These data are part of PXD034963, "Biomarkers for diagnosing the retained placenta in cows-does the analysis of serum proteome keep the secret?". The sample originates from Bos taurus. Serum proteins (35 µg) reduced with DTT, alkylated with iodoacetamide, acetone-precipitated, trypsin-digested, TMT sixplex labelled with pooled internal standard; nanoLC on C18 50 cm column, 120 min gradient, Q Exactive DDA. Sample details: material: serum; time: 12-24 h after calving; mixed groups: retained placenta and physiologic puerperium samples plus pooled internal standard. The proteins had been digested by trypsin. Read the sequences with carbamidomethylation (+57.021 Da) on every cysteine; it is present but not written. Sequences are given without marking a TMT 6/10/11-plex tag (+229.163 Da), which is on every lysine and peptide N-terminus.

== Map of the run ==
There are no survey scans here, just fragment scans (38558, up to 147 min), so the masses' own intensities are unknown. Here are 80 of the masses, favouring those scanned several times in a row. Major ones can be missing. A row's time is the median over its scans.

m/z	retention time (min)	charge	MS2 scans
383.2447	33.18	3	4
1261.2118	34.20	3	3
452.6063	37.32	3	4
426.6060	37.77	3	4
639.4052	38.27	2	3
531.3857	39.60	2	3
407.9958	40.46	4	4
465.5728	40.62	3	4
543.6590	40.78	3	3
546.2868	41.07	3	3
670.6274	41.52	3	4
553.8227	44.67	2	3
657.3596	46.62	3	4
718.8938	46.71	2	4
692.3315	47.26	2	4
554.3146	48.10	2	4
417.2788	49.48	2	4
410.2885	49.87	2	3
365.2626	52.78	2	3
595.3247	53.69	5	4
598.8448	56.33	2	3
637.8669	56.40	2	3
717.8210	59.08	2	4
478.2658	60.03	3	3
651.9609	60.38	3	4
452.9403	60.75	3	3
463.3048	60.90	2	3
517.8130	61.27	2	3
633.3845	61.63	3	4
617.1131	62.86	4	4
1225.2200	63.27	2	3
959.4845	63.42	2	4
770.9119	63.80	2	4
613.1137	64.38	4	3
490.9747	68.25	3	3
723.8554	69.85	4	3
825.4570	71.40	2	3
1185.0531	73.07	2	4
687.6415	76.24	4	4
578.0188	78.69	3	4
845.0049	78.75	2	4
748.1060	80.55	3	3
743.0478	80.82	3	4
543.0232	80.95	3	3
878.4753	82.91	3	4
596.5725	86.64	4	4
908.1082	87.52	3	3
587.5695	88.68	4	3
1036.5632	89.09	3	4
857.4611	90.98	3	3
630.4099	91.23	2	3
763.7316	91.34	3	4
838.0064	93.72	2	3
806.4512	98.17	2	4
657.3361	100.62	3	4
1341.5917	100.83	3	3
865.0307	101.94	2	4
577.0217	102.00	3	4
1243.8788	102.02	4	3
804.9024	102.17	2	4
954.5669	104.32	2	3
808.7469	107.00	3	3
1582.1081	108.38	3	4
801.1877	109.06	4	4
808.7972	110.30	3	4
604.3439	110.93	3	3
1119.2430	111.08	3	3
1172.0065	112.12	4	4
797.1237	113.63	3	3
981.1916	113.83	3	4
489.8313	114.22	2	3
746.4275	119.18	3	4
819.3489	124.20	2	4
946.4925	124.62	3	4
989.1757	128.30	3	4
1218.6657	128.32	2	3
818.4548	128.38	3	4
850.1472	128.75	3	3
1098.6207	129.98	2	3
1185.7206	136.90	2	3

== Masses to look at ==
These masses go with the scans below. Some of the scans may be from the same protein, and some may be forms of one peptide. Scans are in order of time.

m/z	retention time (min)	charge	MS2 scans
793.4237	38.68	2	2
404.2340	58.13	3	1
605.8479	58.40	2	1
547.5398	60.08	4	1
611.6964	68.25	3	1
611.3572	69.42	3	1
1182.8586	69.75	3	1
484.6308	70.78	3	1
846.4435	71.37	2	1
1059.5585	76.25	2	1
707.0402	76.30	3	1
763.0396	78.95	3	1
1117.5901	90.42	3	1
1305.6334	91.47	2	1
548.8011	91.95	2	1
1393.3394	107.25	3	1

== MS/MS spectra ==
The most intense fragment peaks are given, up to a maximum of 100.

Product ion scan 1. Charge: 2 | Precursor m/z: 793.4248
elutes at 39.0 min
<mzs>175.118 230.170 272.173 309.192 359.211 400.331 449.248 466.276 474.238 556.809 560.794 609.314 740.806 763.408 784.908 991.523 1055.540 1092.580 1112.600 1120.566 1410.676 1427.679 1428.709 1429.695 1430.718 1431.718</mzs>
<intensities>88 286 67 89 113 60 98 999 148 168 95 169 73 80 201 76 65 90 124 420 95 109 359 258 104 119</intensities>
Labelled peaks:
y(1)	175.118
tag ion	230.170
y(2)	272.173
b(1)	359.211
y(4)-NH3	449.248
y(4)	466.276
b(2)	474.238
y(7)++	556.809
b(6)++	609.314
precursor-NH3++	784.908
b(4)	991.523
y(7)	1112.600
b(5)	1120.566
ID: EDCKEPPPR, firm

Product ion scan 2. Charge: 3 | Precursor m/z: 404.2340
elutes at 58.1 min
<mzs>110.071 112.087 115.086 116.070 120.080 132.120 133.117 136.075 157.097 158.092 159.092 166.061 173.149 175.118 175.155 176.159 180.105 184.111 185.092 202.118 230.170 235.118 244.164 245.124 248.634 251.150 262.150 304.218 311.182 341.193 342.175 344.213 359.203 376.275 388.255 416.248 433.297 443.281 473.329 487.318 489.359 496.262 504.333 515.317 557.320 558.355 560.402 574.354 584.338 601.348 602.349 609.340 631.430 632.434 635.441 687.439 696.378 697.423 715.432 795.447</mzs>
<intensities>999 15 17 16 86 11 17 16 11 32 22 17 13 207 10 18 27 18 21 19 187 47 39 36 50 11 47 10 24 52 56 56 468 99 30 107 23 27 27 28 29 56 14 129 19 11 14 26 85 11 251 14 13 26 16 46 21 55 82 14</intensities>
Labelled peaks:
immonium H	110.071
immonium R-NH3	112.087
int. PS-CO	157.097
y(1)-NH3	158.092
immonium W	159.092
y(1)	175.118
y(3)++	180.105
int. PS	185.092
tag ion	230.170
int. HP	235.118
y(2)-NH3	245.124
y(4)++	248.634
int. LH	251.150
y(2)	262.150
y(3)-H2O	341.193
y(3)-NH3	342.175
y(3)	359.203
a(1)	388.255
b(1)	416.248
a(2)	487.318
y(4)	496.262
b(2)	515.317
a(3)	574.354
b(3)-H2O	584.338
b(3)	602.349
y(5)	609.340
a(4)	687.439
y(6)	696.378
b(4)-H2O	697.423
b(4)	715.432
y(7)	795.447
ID: WVSLHPSR, firm

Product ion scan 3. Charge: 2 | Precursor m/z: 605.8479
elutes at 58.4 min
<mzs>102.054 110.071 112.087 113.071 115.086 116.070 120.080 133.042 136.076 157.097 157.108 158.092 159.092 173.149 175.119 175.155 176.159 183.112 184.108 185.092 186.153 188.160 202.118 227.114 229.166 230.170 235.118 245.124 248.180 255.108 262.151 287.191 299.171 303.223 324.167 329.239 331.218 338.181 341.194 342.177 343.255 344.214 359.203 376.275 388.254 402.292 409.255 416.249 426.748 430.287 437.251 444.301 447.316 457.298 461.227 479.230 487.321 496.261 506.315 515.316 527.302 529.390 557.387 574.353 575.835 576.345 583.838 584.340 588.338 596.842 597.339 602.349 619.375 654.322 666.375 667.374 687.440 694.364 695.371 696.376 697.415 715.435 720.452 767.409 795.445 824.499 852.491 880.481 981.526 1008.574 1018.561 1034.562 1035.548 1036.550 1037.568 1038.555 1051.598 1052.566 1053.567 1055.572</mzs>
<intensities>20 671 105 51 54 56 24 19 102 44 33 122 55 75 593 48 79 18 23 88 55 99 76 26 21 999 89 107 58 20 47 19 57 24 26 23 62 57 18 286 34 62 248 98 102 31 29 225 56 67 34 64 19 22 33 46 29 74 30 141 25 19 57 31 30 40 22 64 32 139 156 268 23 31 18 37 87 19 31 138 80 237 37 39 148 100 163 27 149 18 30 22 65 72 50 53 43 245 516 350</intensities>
The same neutral mass as scan 2, in a different charge state and at about the same time. The peaks in common include scan 2's b(3), b(4), y(1), y(2), y(3), y(4), y(6) and y(7).
Labelled peaks:
immonium H	110.071
immonium R-NH3	112.087
int. PS-CO	157.097
y(1)-H2O	157.108
y(1)-NH3	158.092
immonium W	159.092
y(1)	175.119
int. PS	185.092
tag ion	230.170
int. HP	235.118
y(2)-NH3	245.124
y(2)	262.151
int. SLH	338.181
y(3)-H2O	341.194
y(3)-NH3	342.177
y(3)	359.203
a(1)	388.254
b(1)	416.249
b(5)++	426.748
int. VSLH	437.251
y(4)-NH3	479.230
a(2)	487.321
y(4)	496.261
b(2)	515.316
a(3)	574.353
b(3)-H2O	584.340
precursor-H2O++	596.842
precursor-NH3++	597.339
b(3)	602.349
a(4)	687.440
y(6)	696.376
b(4)-H2O	697.415
b(4)	715.435
y(7)	795.445
a(5)	824.499
b(5)	852.491
b(7)-H2O	1018.561
ID: WVSLHPSR, firm
Probable co-eluting peptide: TLIYGATSR (2+), giving b(2) 444.301, b(3) 557.387, y(6) 654.322, b(4) 720.452, y(8) 880.481

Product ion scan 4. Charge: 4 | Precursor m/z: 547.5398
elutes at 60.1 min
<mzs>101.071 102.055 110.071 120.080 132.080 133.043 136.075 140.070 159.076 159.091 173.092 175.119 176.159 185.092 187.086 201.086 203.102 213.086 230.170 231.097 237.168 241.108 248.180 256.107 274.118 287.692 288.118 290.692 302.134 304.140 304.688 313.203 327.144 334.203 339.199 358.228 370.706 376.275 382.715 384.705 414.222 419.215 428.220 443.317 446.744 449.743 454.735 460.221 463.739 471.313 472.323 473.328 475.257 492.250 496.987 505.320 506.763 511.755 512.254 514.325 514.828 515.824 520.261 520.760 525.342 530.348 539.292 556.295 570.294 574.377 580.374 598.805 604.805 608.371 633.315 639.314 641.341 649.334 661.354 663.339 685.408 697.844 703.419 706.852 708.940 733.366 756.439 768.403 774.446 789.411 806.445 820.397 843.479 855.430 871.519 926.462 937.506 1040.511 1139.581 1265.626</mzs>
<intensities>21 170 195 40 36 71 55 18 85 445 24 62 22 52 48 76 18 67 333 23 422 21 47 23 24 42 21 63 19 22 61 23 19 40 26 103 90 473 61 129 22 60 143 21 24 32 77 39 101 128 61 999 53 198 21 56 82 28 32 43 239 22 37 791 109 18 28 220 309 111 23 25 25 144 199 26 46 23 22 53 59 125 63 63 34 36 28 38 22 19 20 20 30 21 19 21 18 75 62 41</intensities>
Labelled peaks:
immonium Q	101.071
immonium E	102.055
immonium H	110.071
immonium C(cam)	133.043
int. SA	159.076
immonium W	159.091
int. AE-CO	173.092
int. AE	201.086
int. ET-CO	203.102
int. ET-H2O	213.086
tag ion	230.170
int. ET	231.097
y(2)++	237.168
int. WS-H2O	256.107
int. WS	274.118
y(3)++	287.692
int. SAE	288.118
int. AET	302.134
b(3)++	304.688
b(1)	358.228
y(1)	376.275
b(4)++	384.705
b(5)-H2O++	419.215
b(5)++	428.220
a(2)	443.317
b(6)-H2O++	454.735
b(6)++	463.739
b(2)	471.313
y(2)	473.328
b(7)++	492.250
b(8)-H2O++	511.755
b(8)-H2O++ isotope	512.254
b(8)++	520.760
b(9)++	570.294
y(3)	574.377
a(3)	580.374
b(3)	608.371
b(10)++	663.339
y(4)-H2O	685.408
b(11)-H2O++	697.844
y(4)	703.419
b(11)++	706.852
b(12)-H2O++	733.366
y(5)-H2O	756.439
b(4)	768.403
y(6)-H2O	843.479
b(5)	855.430
b(6)	926.462
b(8)	1040.511
b(9)	1139.581
ID: QIHCSAGGVWSAETPK selected as M+1, firm

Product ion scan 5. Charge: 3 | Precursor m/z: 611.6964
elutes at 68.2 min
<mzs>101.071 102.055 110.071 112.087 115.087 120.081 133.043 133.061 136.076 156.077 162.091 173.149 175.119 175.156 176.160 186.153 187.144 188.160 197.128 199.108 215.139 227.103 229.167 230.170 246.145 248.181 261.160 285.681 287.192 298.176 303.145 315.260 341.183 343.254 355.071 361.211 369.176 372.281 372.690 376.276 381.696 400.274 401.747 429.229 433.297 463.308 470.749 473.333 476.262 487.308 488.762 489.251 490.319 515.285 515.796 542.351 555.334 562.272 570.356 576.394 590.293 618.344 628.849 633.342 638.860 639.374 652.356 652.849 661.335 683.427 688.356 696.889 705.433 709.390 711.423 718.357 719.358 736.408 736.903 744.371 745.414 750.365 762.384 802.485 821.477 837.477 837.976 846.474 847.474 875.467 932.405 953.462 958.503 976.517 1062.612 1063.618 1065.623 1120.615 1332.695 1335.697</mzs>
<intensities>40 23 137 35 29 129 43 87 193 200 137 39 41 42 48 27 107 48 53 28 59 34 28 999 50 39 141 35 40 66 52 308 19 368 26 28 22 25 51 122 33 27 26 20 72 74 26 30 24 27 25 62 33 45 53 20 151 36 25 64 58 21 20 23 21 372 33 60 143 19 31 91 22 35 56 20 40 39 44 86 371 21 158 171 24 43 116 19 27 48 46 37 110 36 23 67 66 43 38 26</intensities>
Labelled peaks:
immonium E	102.055
immonium R-NH3	112.087
immonium Y	136.076
tag ion	230.170
a(1)	315.260
b(1)	343.254
int. PN[Deamidated]GV	369.176
y(1)	376.276
y(5)++	401.747
y(2)	463.308
int. GVYR	476.262
b(7)++	515.796
b(3)	555.334
y(3)	576.394
b(9)++	628.849
y(9)++	639.374
a(5)	683.427
y(10)++	696.889
y(4)	705.433
b(5)	711.423
y(11)-H2O++	736.408
y(11)-NH3++	736.903
y(11)++	745.414
y(5)	802.485
ID: IPN[Deamidated]GVYRPELSK selected as M+1, good

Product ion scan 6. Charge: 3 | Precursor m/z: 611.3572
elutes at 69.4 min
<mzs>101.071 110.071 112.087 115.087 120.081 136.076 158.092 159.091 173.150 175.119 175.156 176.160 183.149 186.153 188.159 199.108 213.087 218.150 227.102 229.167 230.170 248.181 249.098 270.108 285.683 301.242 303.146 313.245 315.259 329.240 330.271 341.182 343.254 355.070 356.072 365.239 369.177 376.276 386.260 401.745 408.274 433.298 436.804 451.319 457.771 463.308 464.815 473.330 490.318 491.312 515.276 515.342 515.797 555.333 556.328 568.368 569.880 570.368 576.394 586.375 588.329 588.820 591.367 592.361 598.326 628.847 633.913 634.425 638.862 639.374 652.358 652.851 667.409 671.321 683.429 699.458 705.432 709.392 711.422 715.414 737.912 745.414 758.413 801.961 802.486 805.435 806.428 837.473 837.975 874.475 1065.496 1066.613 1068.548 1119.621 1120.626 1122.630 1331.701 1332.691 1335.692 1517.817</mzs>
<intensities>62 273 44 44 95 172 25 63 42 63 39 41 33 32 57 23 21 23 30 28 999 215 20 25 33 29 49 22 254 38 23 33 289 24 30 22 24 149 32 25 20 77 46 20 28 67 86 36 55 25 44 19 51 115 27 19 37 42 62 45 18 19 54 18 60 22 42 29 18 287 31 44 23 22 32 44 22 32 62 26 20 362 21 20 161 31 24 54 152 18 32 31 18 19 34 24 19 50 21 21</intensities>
Labelled peaks:
immonium R-NH3	112.087
immonium Y	136.076
tag ion	230.170
int. PN[Deamidated]G	270.108
a(1)	315.259
b(1)	343.254
int. PN[Deamidated]GV	369.177
y(1)	376.276
y(5)++	401.745
y(2)	463.308
b(7)++	515.797
b(3)	555.333
y(3)	576.394
b(9)++	628.847
y(9)++	639.374
a(5)	683.429
y(4)	705.432
b(5)	711.422
y(11)++	745.414
y(5)	802.486
ID: IPN[Deamidated]GVYRPELSK, good

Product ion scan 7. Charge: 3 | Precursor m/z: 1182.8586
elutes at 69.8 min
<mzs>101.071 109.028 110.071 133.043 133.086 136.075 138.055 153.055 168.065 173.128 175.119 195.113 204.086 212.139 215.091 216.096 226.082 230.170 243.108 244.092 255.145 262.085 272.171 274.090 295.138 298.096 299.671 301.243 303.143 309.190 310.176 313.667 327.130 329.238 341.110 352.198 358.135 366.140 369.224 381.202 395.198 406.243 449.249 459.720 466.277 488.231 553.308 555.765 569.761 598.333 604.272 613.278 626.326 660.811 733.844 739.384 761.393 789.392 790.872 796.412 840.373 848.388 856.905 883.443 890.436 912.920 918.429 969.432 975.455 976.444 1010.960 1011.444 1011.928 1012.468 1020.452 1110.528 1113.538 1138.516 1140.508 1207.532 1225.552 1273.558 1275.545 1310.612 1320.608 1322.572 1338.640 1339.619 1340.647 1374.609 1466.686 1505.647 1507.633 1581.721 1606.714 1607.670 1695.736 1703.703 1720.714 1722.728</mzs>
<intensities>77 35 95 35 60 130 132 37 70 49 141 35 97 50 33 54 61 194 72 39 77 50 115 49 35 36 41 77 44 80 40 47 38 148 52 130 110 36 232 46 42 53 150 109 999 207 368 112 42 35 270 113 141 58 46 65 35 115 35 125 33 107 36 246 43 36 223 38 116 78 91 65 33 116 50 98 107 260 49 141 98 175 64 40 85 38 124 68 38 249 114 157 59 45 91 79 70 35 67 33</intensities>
Labelled peaks:
immonium Q	101.071
immonium H	110.071
immonium C(cam)	133.043
immonium Y	136.075
y(1)	175.119
int. PP	195.113
int. NT	216.096
tag ion	230.170
int. QN	243.108
int. DQ	244.092
y(2)-NH3	255.145
int. TC	262.085
y(2)	272.171
int. HC	298.096
a(1)	301.243
b(3)++	313.667
b(1)	329.238
y(3)-NH3	352.198
int. QND	358.135
y(3)	369.224
b(4)++	395.198
y(4)-NH3	449.249
b(5)++	459.720
y(4)	466.277
b(6)++	488.231
y(5)	553.308
b(7)++	569.761
a(3)	598.333
b(8)-H2O++	604.272
b(8)++	613.278
b(3)	626.326
b(9)-H2O++	660.811
b(10)++	733.844
y(6)	739.384
a(4)	761.393
b(4)	789.392
b(11)++	790.872
y(7)	796.412
b(12)++	848.388
y(8)	883.443
a(5)	890.436
b(5)	918.429
b(14)++	969.432
b(6)	975.455
b(15)-H2O++	1010.960
b(15)-NH3++	1011.444
a(7)	1110.528
y(10)	1113.538
b(7)	1138.516
b(8)-H2O	1207.532
b(8)	1225.552
y(11)	1273.558
b(9)-H2O	1320.608
b(9)	1338.640
y(12)	1374.609
b(10)	1466.686
y(13)	1505.647
y(14)	1606.714
y(15)-NH3	1703.703
ID: VHCYEGYSLQNDQNTMTCTESGWSPPPR selected as M+3, good; else VHCYEGYSLQNDQ[Deamidated]NTMTCTESGWSPPPR selected as M+2, speculative

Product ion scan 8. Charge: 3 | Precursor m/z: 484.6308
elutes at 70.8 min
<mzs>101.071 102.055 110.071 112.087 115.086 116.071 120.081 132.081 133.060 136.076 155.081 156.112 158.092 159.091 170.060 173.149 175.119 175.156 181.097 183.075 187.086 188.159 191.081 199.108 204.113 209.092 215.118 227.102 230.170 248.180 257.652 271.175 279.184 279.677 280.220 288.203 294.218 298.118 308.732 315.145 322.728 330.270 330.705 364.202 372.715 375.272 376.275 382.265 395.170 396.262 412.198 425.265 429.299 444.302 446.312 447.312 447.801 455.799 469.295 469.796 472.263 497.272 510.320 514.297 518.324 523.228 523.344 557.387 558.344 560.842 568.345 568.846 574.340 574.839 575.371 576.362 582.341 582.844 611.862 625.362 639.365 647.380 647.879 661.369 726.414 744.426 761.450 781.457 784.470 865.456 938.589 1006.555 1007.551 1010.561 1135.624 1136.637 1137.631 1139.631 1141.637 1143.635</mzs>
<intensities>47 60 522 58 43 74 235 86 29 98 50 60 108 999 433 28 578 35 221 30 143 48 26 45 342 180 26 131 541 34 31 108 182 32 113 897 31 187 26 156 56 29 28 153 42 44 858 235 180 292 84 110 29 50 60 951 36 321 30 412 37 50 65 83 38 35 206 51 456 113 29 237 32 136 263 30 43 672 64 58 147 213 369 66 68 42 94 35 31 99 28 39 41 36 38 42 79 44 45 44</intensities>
Labelled peaks:
immonium E	102.055
immonium R-NH3	112.087
immonium F	120.081
y(1)-NH3	158.092
y(1)	175.119
tag ion	230.170
y(4)++	257.652
y(2)-NH3	271.175
y(2)	288.203
b(1)++	294.218
b(2)++	322.728
b(3)++	396.262
b(4)++	469.796
y(4)-NH3	497.272
y(4)	514.297
b(5)++	518.324
b(6)++	582.844
y(5)	661.369
y(7)	865.456
b(4)	938.589
ID: KGFFPEIR, firm

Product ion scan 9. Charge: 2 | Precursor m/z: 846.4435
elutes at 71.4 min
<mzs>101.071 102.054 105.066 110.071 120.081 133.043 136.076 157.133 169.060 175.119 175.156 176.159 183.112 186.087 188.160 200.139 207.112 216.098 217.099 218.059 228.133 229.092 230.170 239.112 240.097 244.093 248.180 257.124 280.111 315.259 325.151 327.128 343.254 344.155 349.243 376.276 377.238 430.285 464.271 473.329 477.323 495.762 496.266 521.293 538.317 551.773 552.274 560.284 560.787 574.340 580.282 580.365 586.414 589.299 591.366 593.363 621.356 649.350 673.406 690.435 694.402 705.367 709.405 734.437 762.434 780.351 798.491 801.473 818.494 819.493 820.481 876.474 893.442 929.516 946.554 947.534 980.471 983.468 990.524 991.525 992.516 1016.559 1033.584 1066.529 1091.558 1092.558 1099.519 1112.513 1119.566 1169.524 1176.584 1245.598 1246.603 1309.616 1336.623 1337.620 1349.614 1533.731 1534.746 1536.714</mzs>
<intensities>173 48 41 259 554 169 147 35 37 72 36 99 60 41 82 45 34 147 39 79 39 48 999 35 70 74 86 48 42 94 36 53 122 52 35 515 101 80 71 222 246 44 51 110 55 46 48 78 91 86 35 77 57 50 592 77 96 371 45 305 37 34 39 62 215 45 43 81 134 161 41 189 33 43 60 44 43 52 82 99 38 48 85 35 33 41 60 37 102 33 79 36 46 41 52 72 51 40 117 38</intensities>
Labelled peaks:
immonium E	102.054
immonium F	120.081
immonium C(cam)	133.043
immonium Y	136.076
tag ion	230.170
a(1)	315.259
b(1)	343.254
y(1)	376.276
b(2)	430.285
y(3)	580.365
b(4)	694.402
y(4)	709.405
y(6)-H2O	980.471
b(6)	983.468
y(7)	1099.519
b(7)	1112.513
b(8)	1169.524
y(9)	1349.614
ID: LSYTCEEGFK, firm

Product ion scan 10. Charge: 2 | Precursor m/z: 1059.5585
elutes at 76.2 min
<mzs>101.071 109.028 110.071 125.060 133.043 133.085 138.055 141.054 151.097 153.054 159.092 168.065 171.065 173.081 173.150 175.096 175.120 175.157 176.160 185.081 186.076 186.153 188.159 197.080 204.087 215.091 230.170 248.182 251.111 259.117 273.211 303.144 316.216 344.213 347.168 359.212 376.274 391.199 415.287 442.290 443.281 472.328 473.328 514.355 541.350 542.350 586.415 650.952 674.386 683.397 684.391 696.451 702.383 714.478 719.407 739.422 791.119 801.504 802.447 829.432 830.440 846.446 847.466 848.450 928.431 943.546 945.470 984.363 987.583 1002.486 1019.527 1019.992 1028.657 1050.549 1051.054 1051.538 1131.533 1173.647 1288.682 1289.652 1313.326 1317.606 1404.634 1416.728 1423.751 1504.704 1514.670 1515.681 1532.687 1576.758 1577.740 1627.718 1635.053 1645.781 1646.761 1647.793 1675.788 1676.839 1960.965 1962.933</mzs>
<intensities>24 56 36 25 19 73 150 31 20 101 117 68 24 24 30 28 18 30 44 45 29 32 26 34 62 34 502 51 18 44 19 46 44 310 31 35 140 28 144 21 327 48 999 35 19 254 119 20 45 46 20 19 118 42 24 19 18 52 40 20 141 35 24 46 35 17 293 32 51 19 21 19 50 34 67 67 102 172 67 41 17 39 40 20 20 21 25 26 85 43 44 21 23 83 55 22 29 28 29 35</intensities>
Labelled peaks:
immonium Q	101.071
immonium C(cam)	133.043
immonium W	159.092
tag ion	230.170
a(1)	316.216
b(1)	344.213
y(1)	376.274
a(2)	415.287
b(2)	443.281
y(2)	473.328
a(3)	514.355
b(3)	542.350
y(3)	586.415
a(4)	674.386
b(4)	702.383
y(4)	714.478
y(5)	801.504
a(5)	802.447
b(5)	830.440
b(6)-NH3	928.431
b(6)	945.470
y(6)	987.583
b(7)	1002.486
precursor-H2O++	1050.549
precursor-NH3++	1051.054
b(8)	1131.533
y(8)	1173.647
y(9)	1288.682
b(9)	1317.606
b(10)	1404.634
y(10)	1416.728
a(11)	1504.704
b(11)-H2O	1514.670
b(11)-NH3	1515.681
b(11)	1532.687
y(11)	1576.758
b(12)	1645.781
ID: NVVCQN[Deamidated]GEWSQLPK, firm

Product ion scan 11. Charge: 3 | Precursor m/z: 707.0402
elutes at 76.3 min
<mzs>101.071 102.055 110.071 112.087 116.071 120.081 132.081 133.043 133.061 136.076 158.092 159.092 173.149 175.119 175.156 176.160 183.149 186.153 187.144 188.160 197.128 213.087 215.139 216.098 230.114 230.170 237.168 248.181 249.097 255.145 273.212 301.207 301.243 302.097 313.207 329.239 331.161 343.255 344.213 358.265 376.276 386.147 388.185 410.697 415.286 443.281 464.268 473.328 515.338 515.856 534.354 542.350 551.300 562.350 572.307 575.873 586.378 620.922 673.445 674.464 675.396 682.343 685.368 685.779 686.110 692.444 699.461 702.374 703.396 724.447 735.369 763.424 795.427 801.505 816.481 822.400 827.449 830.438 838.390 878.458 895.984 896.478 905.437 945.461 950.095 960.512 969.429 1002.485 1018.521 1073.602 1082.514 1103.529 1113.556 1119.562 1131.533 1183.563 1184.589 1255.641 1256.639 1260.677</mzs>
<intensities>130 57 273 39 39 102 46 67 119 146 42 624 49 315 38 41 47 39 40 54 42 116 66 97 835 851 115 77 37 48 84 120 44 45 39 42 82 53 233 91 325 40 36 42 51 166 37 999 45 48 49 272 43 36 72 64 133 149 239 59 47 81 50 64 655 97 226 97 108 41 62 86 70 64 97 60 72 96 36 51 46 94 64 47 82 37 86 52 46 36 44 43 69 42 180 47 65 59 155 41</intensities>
Labelled peaks:
immonium Q	101.071
immonium E	102.055
immonium C(cam)	133.043
immonium W	159.092
tag ion	230.170
y(2)++	237.168
int. N[Deamidated]GE	302.097
b(1)	344.213
y(1)-H2O	358.265
y(1)	376.276
a(2)	415.286
b(2)	443.281
y(2)	473.328
b(3)	542.350
b(4)	702.374
y(5)	801.505
b(5)	830.438
b(6)	945.461
b(7)	1002.485
a(8)	1103.529
b(8)	1131.533
ID: NVVCQN[Deamidated]GEWSQLPK selected as M+1, good

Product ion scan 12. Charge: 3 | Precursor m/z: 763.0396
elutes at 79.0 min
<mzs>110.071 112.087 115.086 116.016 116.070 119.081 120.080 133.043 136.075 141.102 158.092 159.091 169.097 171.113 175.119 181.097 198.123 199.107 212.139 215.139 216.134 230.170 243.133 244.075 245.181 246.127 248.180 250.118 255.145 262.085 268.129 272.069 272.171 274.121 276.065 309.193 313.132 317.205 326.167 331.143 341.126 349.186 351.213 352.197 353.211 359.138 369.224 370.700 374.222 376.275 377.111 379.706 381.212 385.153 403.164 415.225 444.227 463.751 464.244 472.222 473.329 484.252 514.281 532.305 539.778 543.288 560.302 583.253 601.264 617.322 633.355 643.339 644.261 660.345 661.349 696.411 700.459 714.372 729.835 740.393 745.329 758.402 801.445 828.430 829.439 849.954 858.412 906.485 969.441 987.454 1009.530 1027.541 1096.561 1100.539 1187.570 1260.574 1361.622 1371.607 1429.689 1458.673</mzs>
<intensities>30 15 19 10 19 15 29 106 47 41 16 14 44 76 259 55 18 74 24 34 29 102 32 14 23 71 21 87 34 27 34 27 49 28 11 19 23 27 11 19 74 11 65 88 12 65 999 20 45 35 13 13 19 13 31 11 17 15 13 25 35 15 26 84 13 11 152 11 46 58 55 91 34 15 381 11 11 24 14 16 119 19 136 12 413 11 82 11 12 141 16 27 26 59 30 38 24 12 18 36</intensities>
Labelled peaks:
immonium R-NH3	112.087
immonium C(cam)	133.043
int. PA-CO	141.102
y(1)-NH3	158.092
immonium W	159.091
int. PA	169.097
int. TP-CO	171.113
y(1)	175.119
int. TP-H2O	181.097
int. TP	199.107
int. IT	215.139
tag ion	230.170
int. IE	243.133
int. TC-H2O	244.075
int. CI-CO	246.127
y(2)-NH3	255.145
int. TC	262.085
y(2)	272.171
int. CI	274.121
int. CD	276.065
b(1)	317.205
int. PTC-H2O	341.126
y(3)-H2O	351.213
y(3)-NH3	352.197
int. PTC	359.138
y(3)	369.224
b(2)	374.222
int. TCD	377.111
int. CIE-H2O	385.153
int. CIE	403.164
int. PTCI	472.222
y(4)	484.252
a(3)	532.305
b(3)	560.302
int. PTCIE	601.264
a(4)	633.355
b(4)-H2O	643.339
b(4)	661.349
y(12)++	729.835
b(5)-H2O	740.393
y(6)	745.329
b(5)	758.402
a(6)	801.445
b(6)	829.439
y(7)	858.412
y(8)-H2O	969.441
y(8)	987.454
b(8)-H2O	1009.530
b(8)	1027.541
y(9)	1100.539
b(9)	1187.570
y(10)	1260.574
y(11)	1361.622
b(11)	1429.689
y(12)	1458.673
ID: SGWTPAPTCIEITCDPPR, firm

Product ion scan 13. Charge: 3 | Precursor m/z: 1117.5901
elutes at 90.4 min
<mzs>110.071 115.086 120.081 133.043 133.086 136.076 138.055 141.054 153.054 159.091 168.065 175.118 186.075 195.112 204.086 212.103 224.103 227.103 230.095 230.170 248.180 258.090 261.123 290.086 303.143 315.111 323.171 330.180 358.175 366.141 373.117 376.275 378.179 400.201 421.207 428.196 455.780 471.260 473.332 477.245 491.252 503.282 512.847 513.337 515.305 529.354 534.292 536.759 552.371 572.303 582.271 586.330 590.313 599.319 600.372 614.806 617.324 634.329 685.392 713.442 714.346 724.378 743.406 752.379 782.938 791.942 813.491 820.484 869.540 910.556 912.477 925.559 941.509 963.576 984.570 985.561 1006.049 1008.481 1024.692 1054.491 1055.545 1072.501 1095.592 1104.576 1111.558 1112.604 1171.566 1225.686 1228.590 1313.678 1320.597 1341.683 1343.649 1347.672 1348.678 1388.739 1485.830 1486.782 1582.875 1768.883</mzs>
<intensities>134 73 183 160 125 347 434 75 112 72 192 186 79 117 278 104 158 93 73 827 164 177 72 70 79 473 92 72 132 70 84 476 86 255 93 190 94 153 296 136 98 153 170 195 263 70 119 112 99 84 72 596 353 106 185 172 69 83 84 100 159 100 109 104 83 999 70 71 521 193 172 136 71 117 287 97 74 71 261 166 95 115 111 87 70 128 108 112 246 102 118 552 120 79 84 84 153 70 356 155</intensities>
Labelled peaks:
immonium H	110.071
immonium C(cam)	133.043
immonium Y	136.076
immonium W	159.091
tag ion	230.170
int. PCG	315.111
int. PPQ	323.171
int. PPY	358.175
y(1)	376.275
int. GLPC	428.196
int. LPPY	471.260
b(2)	503.282
y(2)	513.337
b(3)-H2O	572.303
int. PPQCV	582.271
b(3)	590.313
int. PPYIQ	599.319
y(3)	600.372
y(4)	713.442
int. PPYIQN[Deamidated]	714.346
y(11)++	743.406
y(12)-H2O++	782.938
y(12)++	791.942
y(6)	869.540
b(6)	912.477
y(7)	984.570
b(7)-H2O	1054.491
b(7)	1072.501
y(8)-NH3	1095.592
y(8)	1112.604
b(8)	1171.566
y(9)	1225.686
b(9)	1228.590
a(10)	1313.678
b(10)	1341.683
y(11)	1485.830
y(12)	1582.875
b(14)	1768.883
ID: WSSPPQCVGLPCGLPPYIQN[Deamidated]GVISHK, firm

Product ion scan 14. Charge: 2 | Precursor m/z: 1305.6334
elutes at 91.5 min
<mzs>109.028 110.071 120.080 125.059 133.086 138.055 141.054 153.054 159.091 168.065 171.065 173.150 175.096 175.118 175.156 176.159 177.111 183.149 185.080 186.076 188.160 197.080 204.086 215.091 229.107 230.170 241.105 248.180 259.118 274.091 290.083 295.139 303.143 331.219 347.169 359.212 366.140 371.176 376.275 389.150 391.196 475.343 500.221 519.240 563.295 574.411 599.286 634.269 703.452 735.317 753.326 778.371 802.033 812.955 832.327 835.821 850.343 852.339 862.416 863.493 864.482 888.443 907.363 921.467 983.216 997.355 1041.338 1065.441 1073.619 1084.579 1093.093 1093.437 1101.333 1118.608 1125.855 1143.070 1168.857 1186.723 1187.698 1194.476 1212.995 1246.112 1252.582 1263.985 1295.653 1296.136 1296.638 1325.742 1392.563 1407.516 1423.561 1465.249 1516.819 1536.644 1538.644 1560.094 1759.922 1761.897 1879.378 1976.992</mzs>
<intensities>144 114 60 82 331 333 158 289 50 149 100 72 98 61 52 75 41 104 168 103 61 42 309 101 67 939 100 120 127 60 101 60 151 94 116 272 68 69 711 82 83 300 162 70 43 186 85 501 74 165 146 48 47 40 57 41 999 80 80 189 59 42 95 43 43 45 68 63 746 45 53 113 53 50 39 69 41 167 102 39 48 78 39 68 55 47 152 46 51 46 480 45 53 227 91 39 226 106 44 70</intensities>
Labelled peaks:
immonium W	159.091
tag ion	230.170
a(1)	331.219
b(1)	359.212
int. PIC	371.176
y(1)	376.275
int. CEV	389.150
y(2)	475.343
b(2)	519.240
y(3)	574.411
int. PICEV	599.286
b(3)	634.269
y(4)	703.452
b(4)	735.317
b(5)-H2O	832.327
b(5)	850.343
b(6)	907.363
a(7)	1065.441
y(7)	1073.619
b(7)	1093.437
precursor-H2O++	1296.136
precursor-H2O++ isotope	1296.638
b(10)	1423.561
y(11)	1516.819
b(11)	1536.644
y(13)	1759.922
ID: ECDTN[Deamidated]GWTNDIPICEVVK selected as M+1, good

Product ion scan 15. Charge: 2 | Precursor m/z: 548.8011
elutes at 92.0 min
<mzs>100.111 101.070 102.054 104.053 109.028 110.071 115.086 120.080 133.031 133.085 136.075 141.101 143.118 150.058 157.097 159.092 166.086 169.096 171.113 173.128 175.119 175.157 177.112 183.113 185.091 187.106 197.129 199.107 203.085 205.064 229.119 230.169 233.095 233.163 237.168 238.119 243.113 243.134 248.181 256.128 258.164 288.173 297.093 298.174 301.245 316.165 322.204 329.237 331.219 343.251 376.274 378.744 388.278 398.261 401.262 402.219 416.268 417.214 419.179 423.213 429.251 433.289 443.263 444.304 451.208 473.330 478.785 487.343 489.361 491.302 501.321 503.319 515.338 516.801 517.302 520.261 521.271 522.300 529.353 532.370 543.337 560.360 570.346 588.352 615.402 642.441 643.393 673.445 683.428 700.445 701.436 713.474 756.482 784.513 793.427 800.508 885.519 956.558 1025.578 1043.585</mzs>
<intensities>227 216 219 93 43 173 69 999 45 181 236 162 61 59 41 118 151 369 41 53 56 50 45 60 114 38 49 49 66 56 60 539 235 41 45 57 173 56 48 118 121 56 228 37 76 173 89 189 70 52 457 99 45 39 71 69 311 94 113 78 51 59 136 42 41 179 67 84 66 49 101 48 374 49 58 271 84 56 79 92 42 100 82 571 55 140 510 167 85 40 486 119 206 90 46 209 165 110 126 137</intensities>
Labelled peaks:
immonium M	104.053
y(1)	150.058
tag ion	230.169
y(2)-CH4SO	233.095
y(2)	297.093
b(1)	331.219
b(2)	444.304
a(3)	473.330
b(3)	501.321
precursor-CH4SO++	516.801
precursor-CH4SO++ isotope	517.302
a(4)	560.360
b(4)-H2O	570.346
b(4)	588.352
a(5)	673.445
b(5)-H2O	683.428
b(5)	701.436
b(6)	800.508
ID: TLGSIVM[Oxidation]M, firm

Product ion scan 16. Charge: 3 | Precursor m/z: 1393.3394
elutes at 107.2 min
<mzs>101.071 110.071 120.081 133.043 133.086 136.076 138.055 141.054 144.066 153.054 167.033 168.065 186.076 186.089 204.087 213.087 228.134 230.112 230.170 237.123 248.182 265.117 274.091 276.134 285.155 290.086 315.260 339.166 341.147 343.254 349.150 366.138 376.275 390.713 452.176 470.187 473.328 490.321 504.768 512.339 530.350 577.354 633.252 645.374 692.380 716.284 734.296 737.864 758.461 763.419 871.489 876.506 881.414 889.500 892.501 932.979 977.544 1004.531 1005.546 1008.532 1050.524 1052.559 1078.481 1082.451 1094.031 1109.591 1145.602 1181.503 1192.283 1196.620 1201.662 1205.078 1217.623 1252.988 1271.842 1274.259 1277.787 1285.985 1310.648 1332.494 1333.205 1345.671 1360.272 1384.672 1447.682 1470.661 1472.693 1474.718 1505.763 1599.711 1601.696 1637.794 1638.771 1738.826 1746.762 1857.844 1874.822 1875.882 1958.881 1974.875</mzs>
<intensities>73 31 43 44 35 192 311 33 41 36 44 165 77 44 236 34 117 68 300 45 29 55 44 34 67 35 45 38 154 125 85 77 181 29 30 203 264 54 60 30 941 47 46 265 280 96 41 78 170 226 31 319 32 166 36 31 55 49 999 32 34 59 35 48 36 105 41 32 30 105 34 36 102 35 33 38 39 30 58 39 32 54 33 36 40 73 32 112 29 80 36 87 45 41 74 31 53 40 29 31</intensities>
Labelled peaks:
immonium Q	101.071
immonium F	120.081
immonium C(cam)	133.043
immonium Y	136.076
int. GQ	186.089
int. QV	228.134
tag ion	230.170
int. YT-CO	237.123
int. YT	265.117
int. QF	276.134
int. GQV	285.155
a(1)	315.260
b(1)	343.254
int. YGQ	349.150
y(1)	376.275
y(2)	473.328
b(2)	490.321
y(3)-H2O	512.339
y(3)	530.350
b(3)	577.354
y(4)	645.374
b(4)	692.380
y(5)	758.461
b(5)	763.419
y(6)-H2O	871.489
b(6)	876.506
y(6)	889.500
a(7)	977.544
b(7)	1005.546
y(7)	1052.559
y(8)	1109.591
y(9)	1196.620
y(10)	1310.648
b(11)-H2O	1472.693
y(14)-NH3	1857.844
ID: IFSDALEP[Oxidation]DQEYTYGQVVQFECNSGYMLDGPK selected as M+3, fair; else IFSDALEPDQEYTYGQVVQFECNSGYM[Oxidation]LDGPK selected as M+3, speculative

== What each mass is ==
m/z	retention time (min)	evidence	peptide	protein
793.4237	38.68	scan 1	EDCKEPPPR	CFH
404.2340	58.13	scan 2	WVSLHPSR	CFH
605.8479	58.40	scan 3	WVSLHPSR	CFH
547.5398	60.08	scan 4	QIHCSAGGVWSAETPK selected as M+1	CFH
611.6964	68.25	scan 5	IPN[Deamidated]GVYRPELSK selected as M+1	CFH
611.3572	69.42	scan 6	IPN[Deamidated]GVYRPELSK	CFH
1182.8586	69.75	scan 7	VHCYEGYSLQNDQNTMTCTESGWSPPPR selected as M+3	a variant or close relative of CFH
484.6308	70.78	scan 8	KGFFPEIR	CFH
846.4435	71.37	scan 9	LSYTCEEGFK	a variant or close relative of CFH
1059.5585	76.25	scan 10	NVVCQN[Deamidated]GEWSQLPK	a variant or close relative of CFH
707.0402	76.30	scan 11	NVVCQN[Deamidated]GEWSQLPK selected as M+1	a variant or close relative of CFH
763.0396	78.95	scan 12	SGWTPAPTCIEITCDPPR	CFH
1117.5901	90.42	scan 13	WSSPPQCVGLPCGLPPYIQN[Deamidated]GVISHK	a variant or close relative of CFH
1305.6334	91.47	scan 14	ECDTN[Deamidated]GWTNDIPICEVVK selected as M+1	CFH
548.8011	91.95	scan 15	TLGSIVM[Oxidation]M	CFH
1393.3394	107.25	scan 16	IFSDALEP[Oxidation]DQEYTYGQVVQFECNSGYMLDGPK selected as M+3 (site uncertain)	CFH

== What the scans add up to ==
- Scans 1, 2, 3, 4, 5, 6, 7, 8, 9, 10, 11, 12, 13, 14, 15 and 16: 13 peptides of Complement factor H (CFH, Q28085) or of its close relatives.